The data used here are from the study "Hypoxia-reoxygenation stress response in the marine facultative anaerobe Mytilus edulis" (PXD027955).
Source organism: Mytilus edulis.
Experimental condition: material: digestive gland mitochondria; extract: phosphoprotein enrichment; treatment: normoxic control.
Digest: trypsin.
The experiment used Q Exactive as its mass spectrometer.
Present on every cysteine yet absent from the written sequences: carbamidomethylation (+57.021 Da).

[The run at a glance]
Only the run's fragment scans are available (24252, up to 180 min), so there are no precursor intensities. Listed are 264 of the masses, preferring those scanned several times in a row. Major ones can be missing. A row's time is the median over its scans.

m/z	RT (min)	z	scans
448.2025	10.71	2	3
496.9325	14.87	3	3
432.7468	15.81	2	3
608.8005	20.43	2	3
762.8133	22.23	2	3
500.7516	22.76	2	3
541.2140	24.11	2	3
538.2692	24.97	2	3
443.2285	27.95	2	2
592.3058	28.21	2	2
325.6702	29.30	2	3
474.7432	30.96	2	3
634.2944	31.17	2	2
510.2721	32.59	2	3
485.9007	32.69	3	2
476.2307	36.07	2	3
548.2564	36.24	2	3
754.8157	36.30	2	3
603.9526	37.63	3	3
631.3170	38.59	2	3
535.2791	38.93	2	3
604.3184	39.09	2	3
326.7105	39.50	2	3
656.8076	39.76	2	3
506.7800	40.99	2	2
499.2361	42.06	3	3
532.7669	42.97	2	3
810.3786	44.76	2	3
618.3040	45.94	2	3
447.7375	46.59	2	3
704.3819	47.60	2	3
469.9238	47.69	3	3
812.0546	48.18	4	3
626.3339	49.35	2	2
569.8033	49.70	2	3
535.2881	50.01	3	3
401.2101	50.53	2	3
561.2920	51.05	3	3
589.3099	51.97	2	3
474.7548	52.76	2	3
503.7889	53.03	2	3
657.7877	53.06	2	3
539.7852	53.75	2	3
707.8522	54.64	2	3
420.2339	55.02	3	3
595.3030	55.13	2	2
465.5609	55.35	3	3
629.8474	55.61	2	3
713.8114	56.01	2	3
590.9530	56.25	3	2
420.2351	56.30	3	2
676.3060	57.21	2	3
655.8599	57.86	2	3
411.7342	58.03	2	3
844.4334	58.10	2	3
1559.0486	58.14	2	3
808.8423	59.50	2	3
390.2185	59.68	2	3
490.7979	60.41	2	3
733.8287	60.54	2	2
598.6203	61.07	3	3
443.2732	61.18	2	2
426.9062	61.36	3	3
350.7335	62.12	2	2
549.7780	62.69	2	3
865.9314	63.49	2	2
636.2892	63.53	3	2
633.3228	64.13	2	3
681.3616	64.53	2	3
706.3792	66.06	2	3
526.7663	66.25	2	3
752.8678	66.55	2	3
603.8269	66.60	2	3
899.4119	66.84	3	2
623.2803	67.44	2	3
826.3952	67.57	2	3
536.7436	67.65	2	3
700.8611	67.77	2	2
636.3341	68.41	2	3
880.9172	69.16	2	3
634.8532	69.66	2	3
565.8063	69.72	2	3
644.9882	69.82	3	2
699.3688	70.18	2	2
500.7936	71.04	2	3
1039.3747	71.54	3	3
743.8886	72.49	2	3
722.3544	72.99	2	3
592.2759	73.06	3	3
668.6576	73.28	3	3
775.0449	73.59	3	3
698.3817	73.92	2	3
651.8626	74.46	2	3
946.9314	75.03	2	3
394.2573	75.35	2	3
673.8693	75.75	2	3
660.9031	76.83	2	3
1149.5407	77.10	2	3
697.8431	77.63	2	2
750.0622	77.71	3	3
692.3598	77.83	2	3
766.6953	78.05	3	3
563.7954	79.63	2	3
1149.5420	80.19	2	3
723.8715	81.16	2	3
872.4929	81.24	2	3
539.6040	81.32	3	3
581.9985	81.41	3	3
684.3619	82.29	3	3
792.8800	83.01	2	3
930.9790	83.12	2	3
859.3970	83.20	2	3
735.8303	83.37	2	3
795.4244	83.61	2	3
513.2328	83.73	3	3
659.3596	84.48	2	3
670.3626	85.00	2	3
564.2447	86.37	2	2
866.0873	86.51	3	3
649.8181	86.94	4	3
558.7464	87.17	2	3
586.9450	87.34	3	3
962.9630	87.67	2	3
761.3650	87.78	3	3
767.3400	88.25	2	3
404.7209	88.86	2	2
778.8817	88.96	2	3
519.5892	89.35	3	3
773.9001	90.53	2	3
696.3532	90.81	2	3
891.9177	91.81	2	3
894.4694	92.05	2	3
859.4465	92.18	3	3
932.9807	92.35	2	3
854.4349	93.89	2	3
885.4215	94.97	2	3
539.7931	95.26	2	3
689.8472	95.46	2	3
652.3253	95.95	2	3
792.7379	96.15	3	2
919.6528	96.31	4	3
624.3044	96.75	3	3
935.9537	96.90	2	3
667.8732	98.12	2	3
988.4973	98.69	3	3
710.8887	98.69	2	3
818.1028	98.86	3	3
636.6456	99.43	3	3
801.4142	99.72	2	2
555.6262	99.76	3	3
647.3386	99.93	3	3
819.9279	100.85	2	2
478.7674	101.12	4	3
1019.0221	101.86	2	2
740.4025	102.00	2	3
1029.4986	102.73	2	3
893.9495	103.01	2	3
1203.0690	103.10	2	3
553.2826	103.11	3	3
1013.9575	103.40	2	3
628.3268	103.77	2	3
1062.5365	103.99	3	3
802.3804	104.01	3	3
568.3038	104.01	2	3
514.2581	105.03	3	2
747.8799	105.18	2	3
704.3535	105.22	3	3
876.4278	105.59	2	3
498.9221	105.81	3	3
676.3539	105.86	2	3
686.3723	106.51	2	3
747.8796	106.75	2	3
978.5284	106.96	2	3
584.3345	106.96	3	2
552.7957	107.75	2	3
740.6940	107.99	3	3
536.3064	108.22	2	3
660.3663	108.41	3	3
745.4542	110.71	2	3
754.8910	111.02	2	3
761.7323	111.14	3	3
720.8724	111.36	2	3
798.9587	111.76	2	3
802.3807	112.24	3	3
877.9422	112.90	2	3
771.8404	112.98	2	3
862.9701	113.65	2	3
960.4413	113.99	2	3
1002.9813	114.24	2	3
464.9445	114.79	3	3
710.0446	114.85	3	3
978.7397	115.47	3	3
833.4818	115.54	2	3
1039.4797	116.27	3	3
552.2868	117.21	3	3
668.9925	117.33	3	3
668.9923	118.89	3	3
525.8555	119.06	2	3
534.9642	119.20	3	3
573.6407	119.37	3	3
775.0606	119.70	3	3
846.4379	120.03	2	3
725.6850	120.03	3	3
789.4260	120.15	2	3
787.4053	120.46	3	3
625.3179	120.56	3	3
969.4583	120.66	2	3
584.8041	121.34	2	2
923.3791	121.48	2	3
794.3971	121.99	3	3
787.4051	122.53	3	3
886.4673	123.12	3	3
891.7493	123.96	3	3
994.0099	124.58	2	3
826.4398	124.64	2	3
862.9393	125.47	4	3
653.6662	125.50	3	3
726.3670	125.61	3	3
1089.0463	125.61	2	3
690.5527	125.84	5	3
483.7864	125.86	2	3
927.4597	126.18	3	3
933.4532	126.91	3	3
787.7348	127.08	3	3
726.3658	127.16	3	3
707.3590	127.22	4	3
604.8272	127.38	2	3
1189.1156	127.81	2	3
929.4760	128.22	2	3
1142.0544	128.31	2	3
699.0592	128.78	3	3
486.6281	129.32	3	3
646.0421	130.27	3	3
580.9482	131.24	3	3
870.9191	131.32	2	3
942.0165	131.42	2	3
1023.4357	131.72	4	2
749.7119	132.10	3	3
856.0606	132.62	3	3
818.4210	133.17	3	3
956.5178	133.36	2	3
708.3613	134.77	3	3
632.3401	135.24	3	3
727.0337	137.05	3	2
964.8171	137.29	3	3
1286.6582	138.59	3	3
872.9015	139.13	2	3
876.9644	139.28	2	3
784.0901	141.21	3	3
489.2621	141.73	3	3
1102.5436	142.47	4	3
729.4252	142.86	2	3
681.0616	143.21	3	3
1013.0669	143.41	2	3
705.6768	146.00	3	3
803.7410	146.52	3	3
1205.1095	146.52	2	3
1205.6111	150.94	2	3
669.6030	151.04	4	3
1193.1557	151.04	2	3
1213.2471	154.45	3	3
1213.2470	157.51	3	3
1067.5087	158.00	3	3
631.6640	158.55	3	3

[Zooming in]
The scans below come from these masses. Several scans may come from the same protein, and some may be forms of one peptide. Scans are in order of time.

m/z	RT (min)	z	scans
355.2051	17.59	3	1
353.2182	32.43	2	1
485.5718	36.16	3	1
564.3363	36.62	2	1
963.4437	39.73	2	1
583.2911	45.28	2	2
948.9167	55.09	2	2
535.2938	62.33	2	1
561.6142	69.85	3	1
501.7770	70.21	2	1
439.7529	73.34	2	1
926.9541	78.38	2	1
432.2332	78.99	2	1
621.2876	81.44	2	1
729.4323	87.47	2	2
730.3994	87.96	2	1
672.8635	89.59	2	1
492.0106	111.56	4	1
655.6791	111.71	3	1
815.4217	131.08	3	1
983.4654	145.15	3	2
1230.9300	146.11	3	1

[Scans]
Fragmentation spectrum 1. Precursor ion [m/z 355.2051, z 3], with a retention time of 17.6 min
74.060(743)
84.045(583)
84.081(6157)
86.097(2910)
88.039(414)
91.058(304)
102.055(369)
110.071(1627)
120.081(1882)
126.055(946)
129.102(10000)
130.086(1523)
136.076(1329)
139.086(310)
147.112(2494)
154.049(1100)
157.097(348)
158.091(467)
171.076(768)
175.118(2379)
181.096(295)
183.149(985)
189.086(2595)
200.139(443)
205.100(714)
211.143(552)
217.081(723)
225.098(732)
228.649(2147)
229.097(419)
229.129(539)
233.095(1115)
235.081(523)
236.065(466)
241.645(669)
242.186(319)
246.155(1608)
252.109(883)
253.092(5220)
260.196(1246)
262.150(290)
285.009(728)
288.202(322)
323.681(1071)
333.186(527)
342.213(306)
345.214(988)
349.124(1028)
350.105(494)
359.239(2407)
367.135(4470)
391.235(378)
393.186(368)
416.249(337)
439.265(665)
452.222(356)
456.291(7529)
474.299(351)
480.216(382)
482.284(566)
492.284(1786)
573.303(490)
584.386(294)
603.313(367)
Potential peptides:
1. DHNLKPLAR (0.99)
Protein: ACAA2 (MEDL_11755, A0A8S3QVF9)
Fragment annotation: y4 (456.291), imm K-NH3 (84.081), b2 (253.092), b3 (367.135), imm L/I (86.097), y3 (359.239), y1 (175.118), y4++ (228.649), imm H (110.071), y2 (246.155), b3-H2O (349.124), int PL-CO (183.149), int HN (252.109), a2 (225.098), y4-NH3 (439.265), int PL (211.143), y2-NH3 (229.129), b2-H2O (235.081), b3-NH3 (350.105), y1-NH3 (158.091), a1 (88.039), b4 (480.216), a4 (452.222), int LK (242.186), y3-NH3 (342.213), y5 (584.386)

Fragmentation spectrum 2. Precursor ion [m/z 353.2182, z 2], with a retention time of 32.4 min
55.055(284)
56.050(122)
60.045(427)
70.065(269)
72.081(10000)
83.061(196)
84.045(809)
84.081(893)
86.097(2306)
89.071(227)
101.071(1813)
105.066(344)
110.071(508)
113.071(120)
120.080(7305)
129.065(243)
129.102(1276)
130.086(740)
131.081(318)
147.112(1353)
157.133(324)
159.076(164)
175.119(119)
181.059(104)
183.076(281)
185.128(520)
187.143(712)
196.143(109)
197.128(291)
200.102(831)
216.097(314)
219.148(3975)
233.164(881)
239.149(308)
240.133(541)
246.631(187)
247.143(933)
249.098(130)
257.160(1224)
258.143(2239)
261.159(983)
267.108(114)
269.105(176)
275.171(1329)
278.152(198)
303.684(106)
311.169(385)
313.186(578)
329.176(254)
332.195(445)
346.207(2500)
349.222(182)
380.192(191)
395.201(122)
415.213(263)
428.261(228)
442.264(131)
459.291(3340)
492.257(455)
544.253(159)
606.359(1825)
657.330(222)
Potential peptides:
1. VFVVGGK (0.99)
Protein: Uncharacterized protein (MEDL_35491, A0A8S3SVM6)
Fragment annotation: imm V (72.081), imm F (120.080), a2 (219.148), y5 (459.291), b3 (346.207), y6 (606.359), y1 (147.112), y1-H2O (129.102), b2 (247.143), imm K-NH3 (84.081), y1-NH3 (130.086), int VVGG (313.186), y5-NH3 (442.264), y6++ (303.684)

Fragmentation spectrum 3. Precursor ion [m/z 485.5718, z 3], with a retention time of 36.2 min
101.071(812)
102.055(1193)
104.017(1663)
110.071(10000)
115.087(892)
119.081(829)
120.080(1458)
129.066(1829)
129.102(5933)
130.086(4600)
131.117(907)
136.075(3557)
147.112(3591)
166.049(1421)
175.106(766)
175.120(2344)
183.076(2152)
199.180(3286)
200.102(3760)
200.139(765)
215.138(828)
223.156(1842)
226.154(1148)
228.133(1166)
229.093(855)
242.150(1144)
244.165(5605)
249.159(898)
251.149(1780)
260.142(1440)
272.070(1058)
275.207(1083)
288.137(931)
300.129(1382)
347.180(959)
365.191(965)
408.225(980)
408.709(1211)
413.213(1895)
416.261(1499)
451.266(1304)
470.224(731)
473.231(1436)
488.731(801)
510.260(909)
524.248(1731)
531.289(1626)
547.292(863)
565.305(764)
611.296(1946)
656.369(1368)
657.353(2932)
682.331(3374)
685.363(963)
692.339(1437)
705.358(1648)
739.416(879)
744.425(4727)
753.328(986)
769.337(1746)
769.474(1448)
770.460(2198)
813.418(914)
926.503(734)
Potential peptides:
1. HLNLSHNEFSEK (0.99)
Protein: Uncharacterized protein (MEDL_53914, A0A8S3UGY9)
Fragment annotation: imm H (110.071), y1-H2O (129.102), y1-NH3 (130.086), y1 (147.112), a2 (223.156), b2 (251.149), imm F (120.080), b8++ (473.231), b7++ (408.709), imm E (102.055), y6 (753.328), b3 (365.191), b3-H2O (347.180), y4 (510.260), b5-H2O (547.292), b5 (565.305)

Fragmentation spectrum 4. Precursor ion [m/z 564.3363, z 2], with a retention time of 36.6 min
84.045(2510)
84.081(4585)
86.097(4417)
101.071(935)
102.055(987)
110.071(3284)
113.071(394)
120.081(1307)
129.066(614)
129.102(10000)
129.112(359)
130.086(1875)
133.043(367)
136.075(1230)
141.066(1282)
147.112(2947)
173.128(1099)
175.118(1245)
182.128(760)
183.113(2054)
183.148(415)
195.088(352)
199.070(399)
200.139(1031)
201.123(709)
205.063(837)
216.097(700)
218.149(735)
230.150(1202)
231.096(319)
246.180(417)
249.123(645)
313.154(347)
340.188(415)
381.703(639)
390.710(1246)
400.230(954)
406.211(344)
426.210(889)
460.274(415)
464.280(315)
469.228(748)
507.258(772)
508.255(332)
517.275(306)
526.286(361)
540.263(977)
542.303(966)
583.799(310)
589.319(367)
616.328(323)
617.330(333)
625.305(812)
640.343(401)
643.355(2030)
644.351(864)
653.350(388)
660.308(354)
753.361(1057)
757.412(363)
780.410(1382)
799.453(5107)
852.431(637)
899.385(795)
Potential peptides:
1. VTKPIEEALK (0.95)
Protein: Hypoxia up-regulated protein 1 (MEDL_67483, A0A8S3VM98)
Fragment annotation: y1-H2O (129.102), y7 (799.453), imm K-NH3 (84.081), imm L/I (86.097), y1 (147.112), imm E-H2O (84.045), b2-H2O (183.113), y1-NH3 (130.086), b7-NH3 (780.410), b7-NH3++ (390.710), a2 (173.128), imm E (102.055), int PIEEA (540.263), y7++ (400.230), int PIEE (469.228), b2 (201.123), int PIE (340.188), y4 (460.274), int PIEEAL (653.350), y5 (589.319), y8++ (464.280)

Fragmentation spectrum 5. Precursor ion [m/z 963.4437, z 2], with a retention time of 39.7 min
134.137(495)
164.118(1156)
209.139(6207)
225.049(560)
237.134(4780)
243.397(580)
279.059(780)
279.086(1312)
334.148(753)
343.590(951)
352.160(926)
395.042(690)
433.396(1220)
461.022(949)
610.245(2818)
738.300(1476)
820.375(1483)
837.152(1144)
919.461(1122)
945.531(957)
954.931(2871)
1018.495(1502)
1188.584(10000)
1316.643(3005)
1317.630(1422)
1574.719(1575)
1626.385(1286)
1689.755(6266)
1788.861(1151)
Potential peptides:
1. HVDEEQPTAVQAETSER (0.90)
Protein: KCNK1 (MEDL_48218, A0A8S3TW46)
Fragment annotation: y11 (1188.584), y15 (1689.755), a2 (209.139), b2 (237.134), y12 (1316.643), precursor-NH3++ (954.931), b5 (610.245), y14 (1574.719), y7 (820.375), b6 (738.300), b3 (352.160), b3-H2O (334.148)

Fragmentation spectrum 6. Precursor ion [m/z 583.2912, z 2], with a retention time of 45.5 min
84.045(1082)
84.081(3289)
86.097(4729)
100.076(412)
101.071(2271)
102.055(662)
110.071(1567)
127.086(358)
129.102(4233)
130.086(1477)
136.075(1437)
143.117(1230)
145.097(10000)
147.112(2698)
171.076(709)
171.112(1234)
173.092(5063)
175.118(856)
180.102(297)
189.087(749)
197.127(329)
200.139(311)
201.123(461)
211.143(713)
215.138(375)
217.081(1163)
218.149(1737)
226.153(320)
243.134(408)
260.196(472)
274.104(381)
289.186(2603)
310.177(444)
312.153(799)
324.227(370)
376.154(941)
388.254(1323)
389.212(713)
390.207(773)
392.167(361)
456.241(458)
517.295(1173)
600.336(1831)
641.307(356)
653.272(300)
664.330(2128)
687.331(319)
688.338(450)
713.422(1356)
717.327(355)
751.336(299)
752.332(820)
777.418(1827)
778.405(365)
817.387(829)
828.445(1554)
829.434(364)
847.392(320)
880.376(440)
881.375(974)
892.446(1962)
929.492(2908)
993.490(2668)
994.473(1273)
Potential peptides:
1. TATDLM(ox)EVAAK (0.99)
Protein: ACAA2 (MEDL_11755, A0A8S3QVF9)
Fragment annotation: a2 (145.097), b2 (173.092), imm L/I (86.097), y1-H2O (129.102), imm K-NH3 (84.081), y9-CH4SO (929.492), y1 (147.112), y9 (993.490), y3 (289.186), y6 (664.330), y8 (892.446), y6-CH4SO (600.336), y7 (777.418), y2 (218.149), y8-CH4SO (828.445), y1-NH3 (130.086), y7-CH4SO (713.422), y4 (388.254), int VA (171.112), int VA-CO (143.117), y5 (517.295), int TD (217.081), imm E-H2O (84.045), int DLM(ox) (376.154), int TD-CO (189.087), y7++ (389.212), imm E (102.055), y2-NH3 (201.123), y2-H2O (200.139)

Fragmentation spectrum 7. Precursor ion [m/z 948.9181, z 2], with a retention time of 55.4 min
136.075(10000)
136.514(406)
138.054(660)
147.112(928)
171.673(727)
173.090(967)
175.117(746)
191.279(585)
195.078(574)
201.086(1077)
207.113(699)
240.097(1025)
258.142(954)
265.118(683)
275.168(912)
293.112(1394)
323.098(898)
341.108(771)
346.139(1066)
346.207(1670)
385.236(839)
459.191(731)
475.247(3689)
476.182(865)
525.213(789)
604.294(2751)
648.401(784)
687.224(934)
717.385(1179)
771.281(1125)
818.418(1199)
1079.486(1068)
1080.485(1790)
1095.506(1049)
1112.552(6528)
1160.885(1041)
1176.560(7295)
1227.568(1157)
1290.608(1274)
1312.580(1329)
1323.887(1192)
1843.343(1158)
Potential peptides:
1. EAYENNPNM(ox)TLEEAQK (0.99)
Protein: Proteasome subunit beta (MEDL_16952, A0A8S3RB77)
Fragment annotation: imm Y (136.075), y10 (1176.560), y10-CH4SO (1112.552), y4 (475.247), y5 (604.294), y3 (346.207), int YE (293.112), y11 (1290.608), y7 (818.418), y6 (717.385), b2 (201.086), y9 (1079.486), b3-H2O (346.139), a2 (173.090), y2-NH3 (258.142), y1 (147.112), y2 (275.168), int YE-CO (265.118)

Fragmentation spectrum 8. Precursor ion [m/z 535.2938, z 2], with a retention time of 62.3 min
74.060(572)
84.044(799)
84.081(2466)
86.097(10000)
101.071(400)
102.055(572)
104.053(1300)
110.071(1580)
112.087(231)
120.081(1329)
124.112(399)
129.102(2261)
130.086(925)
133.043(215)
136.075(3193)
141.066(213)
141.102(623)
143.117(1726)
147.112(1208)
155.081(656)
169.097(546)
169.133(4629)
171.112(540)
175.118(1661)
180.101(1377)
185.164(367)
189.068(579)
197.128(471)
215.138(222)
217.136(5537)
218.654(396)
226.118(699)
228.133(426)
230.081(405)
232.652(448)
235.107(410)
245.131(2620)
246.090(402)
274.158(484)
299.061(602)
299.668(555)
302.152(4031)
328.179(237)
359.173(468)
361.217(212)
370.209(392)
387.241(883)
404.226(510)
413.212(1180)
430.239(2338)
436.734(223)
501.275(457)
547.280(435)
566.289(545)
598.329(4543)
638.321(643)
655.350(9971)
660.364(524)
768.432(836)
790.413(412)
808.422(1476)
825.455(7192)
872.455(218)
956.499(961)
Potential peptides:
1. IMGIGPAPASR (0.99)
Protein: ACAA2 (MEDL_11755, A0A8S3QVF9)
Fragment annotation: imm L/I (86.097), y7 (655.350), y9 (825.455), a2 (217.136), y6 (598.329), b3 (302.152), b2 (245.131), y4 (430.239), int GI-CO (143.117), y1 (175.118), y9-NH3 (808.422), imm M (104.053), y4-NH3 (413.212), y10 (956.499), y8 (768.432), int GPA (226.118), int GP (155.081), y7-NH3 (638.321), int PA-CO (141.102), int MG (189.068), y6++ (299.668), int PA (169.097), int GI (171.112), y9-H2O++ (404.226), a3 (274.158), int MGIG (359.173), y5 (501.275), int GIG (228.133), y7++ (328.179), imm R-NH3 (112.087)

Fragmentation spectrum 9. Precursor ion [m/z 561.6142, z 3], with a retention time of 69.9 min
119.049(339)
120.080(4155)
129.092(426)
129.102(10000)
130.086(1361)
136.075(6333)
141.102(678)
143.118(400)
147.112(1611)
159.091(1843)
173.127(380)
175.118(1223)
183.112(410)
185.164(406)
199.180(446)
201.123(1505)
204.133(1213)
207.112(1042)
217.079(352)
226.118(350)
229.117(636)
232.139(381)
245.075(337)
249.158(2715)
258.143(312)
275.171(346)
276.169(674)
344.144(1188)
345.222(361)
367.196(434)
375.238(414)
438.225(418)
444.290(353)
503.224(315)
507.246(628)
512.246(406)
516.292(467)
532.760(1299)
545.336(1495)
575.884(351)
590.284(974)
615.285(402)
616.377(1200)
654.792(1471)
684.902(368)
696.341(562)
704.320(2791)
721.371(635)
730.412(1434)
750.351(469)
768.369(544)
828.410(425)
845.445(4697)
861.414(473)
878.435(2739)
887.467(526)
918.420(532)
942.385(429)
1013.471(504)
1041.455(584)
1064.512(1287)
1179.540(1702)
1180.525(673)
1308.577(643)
Potential peptides:
1. KFVEEQNFNNSAQK (0.40)
2. anything else (0.60)
Protein: PHD-type domain-containing protein (MEDL_23159, A0A8S3RIC9), if the peptide is right
Fragment annotation: y1-H2O (129.102), imm F (120.080), y12++ (704.320), y10 (1179.540), y1 (147.112), y11++ (654.792), y1-NH3 (130.086), b2 (276.169), y11 (1308.577), b3 (375.238), y2 (275.171), y2-NH3 (258.143)

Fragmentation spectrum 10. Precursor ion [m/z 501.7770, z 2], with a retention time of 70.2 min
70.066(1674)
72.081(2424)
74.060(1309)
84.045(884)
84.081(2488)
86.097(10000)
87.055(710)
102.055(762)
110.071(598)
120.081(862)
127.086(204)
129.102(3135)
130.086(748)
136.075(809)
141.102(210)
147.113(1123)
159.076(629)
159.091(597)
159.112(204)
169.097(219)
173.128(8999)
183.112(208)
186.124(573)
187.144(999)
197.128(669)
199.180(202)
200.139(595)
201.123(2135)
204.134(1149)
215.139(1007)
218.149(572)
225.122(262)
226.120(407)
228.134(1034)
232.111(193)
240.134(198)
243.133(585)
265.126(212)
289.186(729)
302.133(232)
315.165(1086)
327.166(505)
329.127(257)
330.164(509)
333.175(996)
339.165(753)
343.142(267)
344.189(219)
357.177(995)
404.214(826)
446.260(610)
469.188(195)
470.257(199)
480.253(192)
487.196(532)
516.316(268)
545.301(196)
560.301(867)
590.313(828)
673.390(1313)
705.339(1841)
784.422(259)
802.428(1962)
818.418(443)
Potential peptides:
1. SLELNIEGK (0.99)
Protein: Uncharacterized protein (MEDL_55663, A0A8S3UJC4)
Fragment annotation: imm L/I (86.097), a2 (173.128), y1-H2O (129.102), imm K-NH3 (84.081), b2 (201.123), y7 (802.428), y6 (673.390), y2 (204.134), y1 (147.113), y3-H2O (315.165), int LN (228.134), int LE-CO (215.139), y3 (333.175), int ELN (357.177), imm E-H2O (84.045), y5 (560.301), imm E (102.055), int ELN-H2O (339.165), y1-NH3 (130.086), imm N (87.055), y4 (446.260), int LN-CO (200.139), int LE (243.133), y2-H2O (186.124), b3 (330.164), int LE-H2O (225.122), y7-H2O (784.422), b2-H2O (183.112), int LELN (470.257)
Probably co-isolated: TGPACVTLDSVDAAK, charge 3, m/z 502.25; its peaks: b2 (159.076), y2 (218.149), y3 (289.186), b4 (327.166), y4 (404.214), b5 (487.196), y6 (590.313), y7 (705.339), y8 (818.418)

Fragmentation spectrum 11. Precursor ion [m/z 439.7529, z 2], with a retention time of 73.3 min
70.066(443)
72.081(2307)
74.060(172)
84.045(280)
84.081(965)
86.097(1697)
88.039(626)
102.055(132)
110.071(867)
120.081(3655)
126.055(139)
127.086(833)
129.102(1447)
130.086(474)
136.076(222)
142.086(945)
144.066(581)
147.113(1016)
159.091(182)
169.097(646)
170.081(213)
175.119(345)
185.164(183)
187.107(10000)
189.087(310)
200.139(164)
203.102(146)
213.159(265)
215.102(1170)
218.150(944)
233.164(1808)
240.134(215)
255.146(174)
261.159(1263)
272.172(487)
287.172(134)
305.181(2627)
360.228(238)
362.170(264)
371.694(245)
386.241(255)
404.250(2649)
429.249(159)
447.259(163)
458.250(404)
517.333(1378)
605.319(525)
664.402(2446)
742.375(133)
Potential peptides:
1. DVFIVSAK (0.99)
Protein: ACAA2 (MEDL_11755, A0A8S3QVF9)
Fragment annotation: a2 (187.107), imm F (120.081), y4 (404.250), y3 (305.181), y6 (664.402), imm V (72.081), int FI-CO (233.164), imm L/I (86.097), y1-H2O (129.102), y5 (517.333), int FI (261.159), b2 (215.102), y1 (147.113), imm K-NH3 (84.081), y2 (218.150), a1 (88.039), y1-NH3 (130.086), int IV (213.159), b3 (362.170), y4-H2O (386.241), int VFI (360.228), int IV-CO (185.164), y2-H2O (200.139), int FIVS (447.259), y3-H2O (287.172)

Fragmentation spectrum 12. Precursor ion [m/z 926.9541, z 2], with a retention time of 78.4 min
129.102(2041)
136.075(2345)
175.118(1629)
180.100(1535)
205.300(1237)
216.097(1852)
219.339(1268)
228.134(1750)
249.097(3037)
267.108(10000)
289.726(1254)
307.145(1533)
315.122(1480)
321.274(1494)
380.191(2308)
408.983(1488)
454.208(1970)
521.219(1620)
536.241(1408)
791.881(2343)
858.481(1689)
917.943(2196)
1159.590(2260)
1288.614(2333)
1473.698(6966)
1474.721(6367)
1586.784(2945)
Potential peptides:
1. EHIGQEWDQAVNTAVR (0.90)
Protein: FERM domain-containing protein (MEDL_69105, A0A8S3VJT5)
Fragment annotation: b2 (267.108), y13 (1473.698), b2-H2O (249.097), y14 (1586.784), y11 (1288.614), b3 (380.191), y10 (1159.590), precursor-H2O++ (917.943), int NT (216.097), y8 (858.481), y1 (175.118)

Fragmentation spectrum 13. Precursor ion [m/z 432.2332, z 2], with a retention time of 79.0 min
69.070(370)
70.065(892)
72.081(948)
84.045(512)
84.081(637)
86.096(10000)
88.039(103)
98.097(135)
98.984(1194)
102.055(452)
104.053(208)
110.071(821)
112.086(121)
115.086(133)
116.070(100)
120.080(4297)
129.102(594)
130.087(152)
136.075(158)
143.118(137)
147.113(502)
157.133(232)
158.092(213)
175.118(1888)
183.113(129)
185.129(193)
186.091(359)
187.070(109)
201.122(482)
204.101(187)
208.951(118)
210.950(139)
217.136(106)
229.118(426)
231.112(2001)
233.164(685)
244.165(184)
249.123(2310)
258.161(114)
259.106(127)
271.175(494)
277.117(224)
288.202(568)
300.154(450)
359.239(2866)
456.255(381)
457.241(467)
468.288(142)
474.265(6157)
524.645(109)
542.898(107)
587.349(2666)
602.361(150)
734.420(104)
Potential peptides:
1. EFIDAIR (0.99)
Protein: GDAP1 (MEDL_21237, A0A8S3RJJ6)
Fragment annotation: imm L/I (86.096), y4 (474.265), imm F (120.080), y3 (359.239), y5 (587.349), a2 (249.123), y1 (175.118), y2 (288.202), imm E-H2O (84.045), y2-NH3 (271.175), int ID-CO (201.122), y4-NH3 (457.241), a1 (102.055), int IDA (300.154), int ID (229.118), y4-H2O (456.255), int AI-CO (157.133), b2 (277.117), y1-NH3 (158.092), int AI (185.129), b2-H2O (259.106), imm R-NH3 (112.086), int DA (187.070), y6 (734.420), imm D (88.039)

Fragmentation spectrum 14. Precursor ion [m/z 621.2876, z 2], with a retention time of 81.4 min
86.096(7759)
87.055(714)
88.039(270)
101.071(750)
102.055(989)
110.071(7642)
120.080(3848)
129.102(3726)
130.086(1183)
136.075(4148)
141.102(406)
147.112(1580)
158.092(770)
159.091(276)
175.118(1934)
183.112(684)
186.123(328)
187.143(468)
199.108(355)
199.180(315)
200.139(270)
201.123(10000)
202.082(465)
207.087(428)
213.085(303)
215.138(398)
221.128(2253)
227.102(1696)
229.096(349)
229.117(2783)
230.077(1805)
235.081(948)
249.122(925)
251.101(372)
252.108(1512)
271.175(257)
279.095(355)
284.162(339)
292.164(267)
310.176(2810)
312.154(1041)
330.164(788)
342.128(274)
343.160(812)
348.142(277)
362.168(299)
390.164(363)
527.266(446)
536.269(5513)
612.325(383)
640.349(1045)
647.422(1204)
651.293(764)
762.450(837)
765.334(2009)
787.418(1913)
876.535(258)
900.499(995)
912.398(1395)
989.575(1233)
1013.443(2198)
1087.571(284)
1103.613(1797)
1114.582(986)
Potential peptides:
1. DLTFNDPEYK (0.99)
Protein: PCSK5 (MEDL_50025, A0A8S3TVE2)
Fragment annotation: a2 (201.123), imm L/I (86.096), y4 (536.269), imm Y (136.075), imm F (120.080), y1-H2O (129.102), y2 (310.176), b2 (229.117), int TF-CO (221.128), y8 (1013.443), y6 (765.334), int ND (230.077), int PE (227.102), y1 (147.112), y7 (912.398), y1-NH3 (130.086), b3-H2O (312.154), imm E (102.055), int TF (249.122), b3 (330.164), y5 (651.293), imm N (87.055), int LT-CO (187.143), int ND-CO (202.082), int LT (215.138), int PEY (390.164), int PE-CO (199.108), int DP (213.085), int DPE (342.128), a1 (88.039), y2-H2O (292.164)
Probably co-isolated: HNNLDFVIIR, charge 2, m/z 620.84; its peaks: y1 (175.118), b2 (252.108), y5 (647.422), y6 (762.450), y8 (989.575), y9 (1103.613)

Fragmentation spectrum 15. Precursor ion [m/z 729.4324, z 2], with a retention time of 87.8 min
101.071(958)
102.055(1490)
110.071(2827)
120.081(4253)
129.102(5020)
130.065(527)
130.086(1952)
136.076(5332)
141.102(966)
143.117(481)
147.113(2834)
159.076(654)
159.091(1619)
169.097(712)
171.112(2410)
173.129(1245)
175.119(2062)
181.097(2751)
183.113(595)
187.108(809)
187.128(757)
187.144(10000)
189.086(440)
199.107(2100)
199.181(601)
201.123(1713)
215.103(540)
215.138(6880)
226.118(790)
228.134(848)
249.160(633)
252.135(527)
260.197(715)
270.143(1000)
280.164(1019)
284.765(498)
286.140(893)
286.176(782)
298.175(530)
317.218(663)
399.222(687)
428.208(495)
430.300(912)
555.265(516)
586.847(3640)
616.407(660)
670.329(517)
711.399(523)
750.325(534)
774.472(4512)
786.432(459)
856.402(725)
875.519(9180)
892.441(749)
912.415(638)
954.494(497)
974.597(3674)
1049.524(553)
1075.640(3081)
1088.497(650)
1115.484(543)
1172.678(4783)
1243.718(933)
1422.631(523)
Potential peptides:
1. TLAPTVTGTSVLGIK (0.99)
Protein: Proteasome subunit beta (MEDL_16952, A0A8S3RB77)
Fragment annotation: a2 (187.144), y9 (875.519), b2 (215.138), y1-H2O (129.102), y12 (1172.678), y8 (774.472), y10 (974.597), y12++ (586.847), y11 (1075.640), y1 (147.113), int PT-H2O (181.097), int LG (171.112), int PT (199.107), y1-NH3 (130.086), int TV (201.123), int TV-CO (173.129), int PTV-H2O (280.164), int APT (270.143), int AP-CO (141.102), y13 (1243.718), y4 (430.300), int SV (187.108), b3 (286.176), y2 (260.197), int AP (169.097), int PTVT (399.222), y3 (317.218), y6 (616.407), int TG (159.076), int TV-H2O (183.113), int PTV (298.175), int APT-H2O (252.135), int LG-CO (143.117), int TS (189.086)

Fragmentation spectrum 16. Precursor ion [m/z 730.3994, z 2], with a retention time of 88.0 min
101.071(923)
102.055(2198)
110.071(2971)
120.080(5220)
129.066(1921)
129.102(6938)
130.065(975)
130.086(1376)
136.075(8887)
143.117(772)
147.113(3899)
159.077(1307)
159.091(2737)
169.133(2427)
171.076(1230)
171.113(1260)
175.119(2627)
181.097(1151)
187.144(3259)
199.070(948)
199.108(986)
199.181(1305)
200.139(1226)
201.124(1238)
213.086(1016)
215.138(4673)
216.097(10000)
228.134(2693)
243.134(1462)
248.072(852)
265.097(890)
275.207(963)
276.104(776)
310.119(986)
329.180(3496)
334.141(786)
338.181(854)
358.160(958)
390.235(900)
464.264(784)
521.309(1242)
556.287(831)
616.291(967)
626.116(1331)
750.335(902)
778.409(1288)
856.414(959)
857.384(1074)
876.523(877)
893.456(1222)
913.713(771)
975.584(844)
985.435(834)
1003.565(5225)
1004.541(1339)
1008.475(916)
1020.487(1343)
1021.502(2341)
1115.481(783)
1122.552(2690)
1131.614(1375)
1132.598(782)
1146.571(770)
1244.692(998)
Potential peptides:
1. TNLQSWLNLDKK (0.99)
Protein: FERM domain-containing protein (MEDL_69105, A0A8S3VJT5)
Fragment annotation: b2 (216.097), y1-H2O (129.102), y8 (1003.565), y1 (147.113), b3 (329.180), imm W (159.091), y1-NH3 (130.086), y9 (1131.614), y10 (1244.692), y2 (275.207), b2-NH3 (199.070), imm Q (101.071), y3 (390.235)

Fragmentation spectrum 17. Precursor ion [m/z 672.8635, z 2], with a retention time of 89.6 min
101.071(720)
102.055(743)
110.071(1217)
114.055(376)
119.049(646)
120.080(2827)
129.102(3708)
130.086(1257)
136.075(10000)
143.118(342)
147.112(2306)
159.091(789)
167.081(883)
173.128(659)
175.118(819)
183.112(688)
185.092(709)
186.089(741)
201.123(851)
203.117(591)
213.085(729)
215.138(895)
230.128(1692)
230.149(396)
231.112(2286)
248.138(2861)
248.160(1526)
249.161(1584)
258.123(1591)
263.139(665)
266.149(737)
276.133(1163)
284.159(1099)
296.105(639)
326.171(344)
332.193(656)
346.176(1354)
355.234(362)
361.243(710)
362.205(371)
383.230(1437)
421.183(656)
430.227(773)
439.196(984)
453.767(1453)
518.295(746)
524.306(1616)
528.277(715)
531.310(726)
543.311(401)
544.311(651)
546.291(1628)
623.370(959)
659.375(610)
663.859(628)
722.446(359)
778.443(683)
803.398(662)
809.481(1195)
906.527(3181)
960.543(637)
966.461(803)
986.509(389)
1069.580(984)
Potential peptides:
1. QFYPSVVYITK (0.99)
Protein: RING-type E3 ubiquitin transferase (MEDL_7180, A0A8S3Q8S7)
Fragment annotation: imm Y (136.075), y1-H2O (129.102), y8 (906.527), a2 (248.138), imm F (120.080), y1 (147.112), int PSVVY (546.291), y4 (524.306), b2-H2O (258.123), y2 (248.160), y8++ (453.767), int PSVV (383.230), y1-NH3 (130.086), y7 (809.481), b2 (276.133), int PSV (284.159), b3 (439.196), y9 (1069.580), y5 (623.370), int IT (215.138), int PS-H2O (167.081), b8-H2O (966.461), int PSV-H2O (266.149), a1 (101.071), y3 (361.243), int PS (185.092), int VY (263.139), b7-H2O (803.398), b3-H2O (421.183), precursor-H2O++ (663.859), int PSVVYI (659.375), y2-H2O (230.149), int VVY (362.205), y6 (722.446)

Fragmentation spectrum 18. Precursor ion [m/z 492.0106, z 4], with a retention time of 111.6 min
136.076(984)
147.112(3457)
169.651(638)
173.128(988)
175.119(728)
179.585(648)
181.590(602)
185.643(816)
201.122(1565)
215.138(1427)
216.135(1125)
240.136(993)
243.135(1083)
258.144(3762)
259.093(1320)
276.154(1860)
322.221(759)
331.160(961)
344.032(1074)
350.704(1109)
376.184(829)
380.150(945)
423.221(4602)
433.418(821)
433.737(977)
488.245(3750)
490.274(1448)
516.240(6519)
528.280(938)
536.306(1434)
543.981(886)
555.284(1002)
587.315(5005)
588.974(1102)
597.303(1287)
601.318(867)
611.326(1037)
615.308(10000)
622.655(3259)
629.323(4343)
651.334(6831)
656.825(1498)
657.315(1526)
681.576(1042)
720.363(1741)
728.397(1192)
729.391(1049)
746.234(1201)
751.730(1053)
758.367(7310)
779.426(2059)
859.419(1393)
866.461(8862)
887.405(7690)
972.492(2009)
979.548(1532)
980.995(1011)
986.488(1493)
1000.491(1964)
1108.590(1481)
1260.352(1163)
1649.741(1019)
Potential peptides:
1. VTREELEELSKDLFEK (0.99)
Protein: Hypoxia up-regulated protein 1 (MEDL_67483, A0A8S3VM98)
Fragment annotation: b5 (615.308), y7 (866.461), y5 (651.334), int TREE (516.240), a5 (587.315), y3 (423.221), y2-H2O (258.144), y1 (147.112), y15+++ (622.655), y6 (779.426), y2 (276.154), b2 (201.122), y8 (979.548), b8 (986.488), y9 (1108.590), y8++ (490.274), y4 (536.306), int EL-CO (215.138), int EE (259.093), b5-H2O (597.303), b6 (728.397), int SK (216.135), y14+++ (588.974), int EL (243.135), a2 (173.128), y7++ (433.737), int SKD (331.160), int REEL (528.280), int DLF (376.184)

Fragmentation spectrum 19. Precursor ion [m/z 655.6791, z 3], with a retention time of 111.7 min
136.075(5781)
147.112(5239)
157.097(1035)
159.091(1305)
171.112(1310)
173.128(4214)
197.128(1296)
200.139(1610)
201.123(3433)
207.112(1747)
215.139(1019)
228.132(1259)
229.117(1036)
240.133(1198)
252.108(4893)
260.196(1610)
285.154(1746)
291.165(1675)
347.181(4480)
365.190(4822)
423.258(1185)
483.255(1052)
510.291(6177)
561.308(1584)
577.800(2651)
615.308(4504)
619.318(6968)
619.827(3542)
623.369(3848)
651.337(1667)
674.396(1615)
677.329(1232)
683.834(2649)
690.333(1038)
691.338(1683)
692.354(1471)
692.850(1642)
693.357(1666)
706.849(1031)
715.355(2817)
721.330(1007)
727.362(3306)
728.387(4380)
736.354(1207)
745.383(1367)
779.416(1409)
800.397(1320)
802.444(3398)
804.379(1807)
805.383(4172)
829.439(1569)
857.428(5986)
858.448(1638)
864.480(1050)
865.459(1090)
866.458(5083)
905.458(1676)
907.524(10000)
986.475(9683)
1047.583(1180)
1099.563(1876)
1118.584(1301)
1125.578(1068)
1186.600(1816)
Same neutral mass as scan 18, at another charge and at about the same time. Recurring here: scan 18's b2, b5, b6, b8, y1, y5, y6 and y7.
Potential peptides:
1. VTREELEELSKDLFEK (0.99)
Protein: Hypoxia up-regulated protein 1 (MEDL_67483, A0A8S3VM98)
Fragment annotation: b8 (986.475), y10++ (619.318), b7 (857.428), y1 (147.112), y7 (866.458), b5 (615.308), b6 (728.387), a2 (173.128), b2 (201.123), b12++ (715.355), b9 (1099.563), b10 (1186.600), y5 (651.337), a7 (829.439), y6 (779.416), b12-NH3++ (706.849)
Probably co-isolated: HNLPVLQHGSATESQLGNILSYLK, charge 4, m/z 655.60; its peaks: b2 (252.108), y2 (260.196), b3 (365.190), y3 (423.258), y4 (510.291), b6 (674.396), y8 (907.524)

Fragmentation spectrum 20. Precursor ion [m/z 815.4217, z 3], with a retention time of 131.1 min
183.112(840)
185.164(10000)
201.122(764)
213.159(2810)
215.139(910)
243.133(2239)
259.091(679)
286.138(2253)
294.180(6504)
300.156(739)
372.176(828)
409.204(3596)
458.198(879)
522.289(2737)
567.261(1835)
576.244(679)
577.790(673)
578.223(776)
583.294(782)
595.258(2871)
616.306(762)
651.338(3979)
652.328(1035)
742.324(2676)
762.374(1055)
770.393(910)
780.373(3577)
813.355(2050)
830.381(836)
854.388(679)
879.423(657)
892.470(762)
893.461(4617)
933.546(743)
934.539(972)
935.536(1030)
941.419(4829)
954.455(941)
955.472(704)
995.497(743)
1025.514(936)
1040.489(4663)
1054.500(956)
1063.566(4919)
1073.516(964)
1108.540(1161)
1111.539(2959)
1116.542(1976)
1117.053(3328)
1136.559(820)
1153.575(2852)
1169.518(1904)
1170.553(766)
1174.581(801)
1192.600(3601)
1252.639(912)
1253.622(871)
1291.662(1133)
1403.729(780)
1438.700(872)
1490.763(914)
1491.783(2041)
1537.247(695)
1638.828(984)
Potential peptides:
1. VLSANNAHFAQVEGLLEEIDFK (0.99)
Protein: Hypoxia up-regulated protein 1 (MEDL_67483, A0A8S3VM98)
Fragment annotation: a2 (185.164), y2 (294.180), y9 (1063.566), y7 (893.461), y5 (651.338), y10 (1192.600), y3 (409.204), y6 (780.373), y20++ iso1 (1117.053), b11 (1153.575), b2 (213.159), y4 (522.289), int VEG (286.138), int LE (243.133), y20++ (1116.542), y11 (1291.662), y6-H2O (762.374), b10 (1025.514), y13 (1490.763), b12 (1252.639), int LE-CO (215.139), b14 (1438.700), int LS-H2O (183.112), int LEE (372.176), b11-NH3 (1136.559), y10-H2O (1174.581), int LS (201.122), int EGL (300.156), int EE (259.091)

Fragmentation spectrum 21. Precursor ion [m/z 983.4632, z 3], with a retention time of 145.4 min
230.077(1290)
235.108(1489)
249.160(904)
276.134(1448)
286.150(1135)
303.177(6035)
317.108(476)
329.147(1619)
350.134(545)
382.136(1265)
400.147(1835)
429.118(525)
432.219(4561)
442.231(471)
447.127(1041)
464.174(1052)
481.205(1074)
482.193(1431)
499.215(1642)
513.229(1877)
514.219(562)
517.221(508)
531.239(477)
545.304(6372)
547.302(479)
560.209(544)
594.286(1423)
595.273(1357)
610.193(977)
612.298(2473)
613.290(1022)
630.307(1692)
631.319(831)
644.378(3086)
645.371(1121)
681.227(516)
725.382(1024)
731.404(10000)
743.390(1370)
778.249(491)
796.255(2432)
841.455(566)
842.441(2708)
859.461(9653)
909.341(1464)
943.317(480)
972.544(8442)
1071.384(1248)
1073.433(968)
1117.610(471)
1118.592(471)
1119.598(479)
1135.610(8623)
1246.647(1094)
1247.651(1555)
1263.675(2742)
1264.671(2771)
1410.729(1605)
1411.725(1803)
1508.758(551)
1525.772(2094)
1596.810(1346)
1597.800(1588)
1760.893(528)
Potential peptides:
1. VNDSTIIGCGGDYADFQYLQSVIEQR (0.99)
Protein: Proteasome subunit beta (MEDL_16952, A0A8S3RB77)
Fragment annotation: y6 (731.404), y7 (859.461), y9 (1135.610), y8 (972.544), y4 (545.304), y2 (303.177), y3 (432.219), y5 (644.378), y10 iso1 (1264.671), y10 (1263.675), y7-NH3 (842.441), b6-H2O (612.298), y12 (1525.772), y11 iso1 (1411.725), b6 (630.307), b5-H2O (499.215), b3 (329.147), y11 (1410.729), y10-NH3 iso1 (1247.651), int YA (235.108), int FQ (276.134), b7 (743.390), y13 (1596.810), int ND (230.077), y2-NH3 (286.150), y10-NH3 (1246.647), b7-H2O (725.382), b6-NH3 (613.290), y7-H2O (841.455), y12-NH3 (1508.758), int DYA (350.134), b5 (517.221), y9-NH3 iso1 (1119.598), int NDS (317.108), y9-NH3 (1118.592), y9-H2O (1117.610)

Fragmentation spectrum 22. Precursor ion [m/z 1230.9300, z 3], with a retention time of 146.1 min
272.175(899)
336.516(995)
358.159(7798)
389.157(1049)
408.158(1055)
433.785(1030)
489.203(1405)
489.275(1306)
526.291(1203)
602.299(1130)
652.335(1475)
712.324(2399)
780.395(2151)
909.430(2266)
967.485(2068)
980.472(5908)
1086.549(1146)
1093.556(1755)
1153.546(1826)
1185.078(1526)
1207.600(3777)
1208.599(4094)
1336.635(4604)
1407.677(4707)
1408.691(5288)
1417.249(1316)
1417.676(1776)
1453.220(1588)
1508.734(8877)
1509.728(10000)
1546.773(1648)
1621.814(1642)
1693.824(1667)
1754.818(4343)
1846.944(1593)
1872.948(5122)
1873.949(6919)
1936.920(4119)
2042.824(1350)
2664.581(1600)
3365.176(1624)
Potential peptides:
1. LEDLM(ox)WAALTDSHTGLPMAITAENLAEQYNISR (0.60)
2. LEDLMWAALTDSHTGLPM(ox)AITAENLAEQYNISR (0.30)
Protein: ACAA2 (MEDL_11755, A0A8S3QVF9)
Fragment annotation for the leading candidate: y13 iso1 (1509.728), y13 (1508.734), b3 (358.159), y8 (980.472), y26++ (1408.691), y12 (1407.677), y11 (1336.635), y22++ (1208.599), y10 (1207.600), y7 (909.430), y6 (780.395), y9 (1093.556), y14 (1621.814), y5 (652.335), y4 (489.275)

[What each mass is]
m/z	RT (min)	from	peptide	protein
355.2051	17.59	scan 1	DHNLKPLAR	ACAA2 (A0A8S3QVF9)
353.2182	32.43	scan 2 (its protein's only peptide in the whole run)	VFVVGGK	Uncharacterized protein (A0A8S3SVM6) (rests on one peptide)
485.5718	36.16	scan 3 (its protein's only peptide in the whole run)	HLNLSHNEFSEK	Uncharacterized protein (A0A8S3UGY9) (rests on one peptide)
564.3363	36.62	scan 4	VTKPIEEALK	Hypoxia up-regulated protein 1 (A0A8S3VM98)
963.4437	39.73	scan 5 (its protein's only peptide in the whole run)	HVDEEQPTAVQAETSER	KCNK1 (A0A8S3TW46) (rests on one peptide)
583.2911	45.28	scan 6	TATDLM(ox)EVAAK	ACAA2 (A0A8S3QVF9)
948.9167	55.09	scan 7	EAYENNPNM(ox)TLEEAQK	Proteasome subunit beta (A0A8S3RB77)
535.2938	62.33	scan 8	IMGIGPAPASR	ACAA2 (A0A8S3QVF9)
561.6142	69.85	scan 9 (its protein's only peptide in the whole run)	KFVEEQNFNNSAQK (only a guess)	PHD-type domain-containing protein (A0A8S3RIC9), if the peptide is right (rests on one peptide)
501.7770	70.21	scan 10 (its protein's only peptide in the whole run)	SLELNIEGK	Uncharacterized protein (A0A8S3UJC4) (rests on one peptide)
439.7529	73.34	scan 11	DVFIVSAK	ACAA2 (A0A8S3QVF9)
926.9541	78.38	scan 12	EHIGQEWDQAVNTAVR	FERM domain-containing protein (A0A8S3VJT5)
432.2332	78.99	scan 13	EFIDAIR	GDAP1 (A0A8S3RJJ6)
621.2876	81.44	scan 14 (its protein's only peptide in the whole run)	DLTFNDPEYK	PCSK5 (A0A8S3TVE2) (rests on one peptide)
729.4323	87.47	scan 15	TLAPTVTGTSVLGIK	Proteasome subunit beta (A0A8S3RB77)
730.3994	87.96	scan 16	TNLQSWLNLDKK	FERM domain-containing protein (A0A8S3VJT5)
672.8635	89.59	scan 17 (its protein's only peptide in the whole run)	QFYPSVVYITK	RING-type E3 ubiquitin transferase (A0A8S3Q8S7) (rests on one peptide)
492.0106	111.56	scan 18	VTREELEELSKDLFEK	Hypoxia up-regulated protein 1 (A0A8S3VM98)
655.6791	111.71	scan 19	VTREELEELSKDLFEK	Hypoxia up-regulated protein 1 (A0A8S3VM98)
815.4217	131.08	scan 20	VLSANNAHFAQVEGLLEEIDFK	Hypoxia up-regulated protein 1 (A0A8S3VM98)
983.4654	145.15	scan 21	VNDSTIIGCGGDYADFQYLQSVIEQR	Proteasome subunit beta (A0A8S3RB77)
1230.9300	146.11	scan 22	LEDLM(ox)WAALTDSHTGLPMAITAENLAEQYNISR (site uncertain)	ACAA2 (A0A8S3QVF9)

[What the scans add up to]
- Scans 1, 6, 8, 11 and 22: 5 peptides of ACAA2 (MEDL_11755, A0A8S3QVF9). These scans cover residues 23-30, 45-55, 161-193, 287-295 and 308-318 of its 413 residues.
- Scans 4, 18, 19 and 20: 3 peptides of Hypoxia up-regulated protein 1 (MEDL_67483, A0A8S3VM98). These scans cover residues 283-304 and 307-332 of its 913 residues.
- Scans 7, 15 and 21: 3 peptides of Proteasome subunit beta (MEDL_16952, A0A8S3RB77). These scans cover residues 44-58, 88-113 and 195-210 of its 262 residues.
- Scans 12 and 16: 2 peptides of FERM domain-containing protein (MEDL_69105, A0A8S3VJT5). These scans cover residues 150-161 and 1371-1386 of its 1503 residues.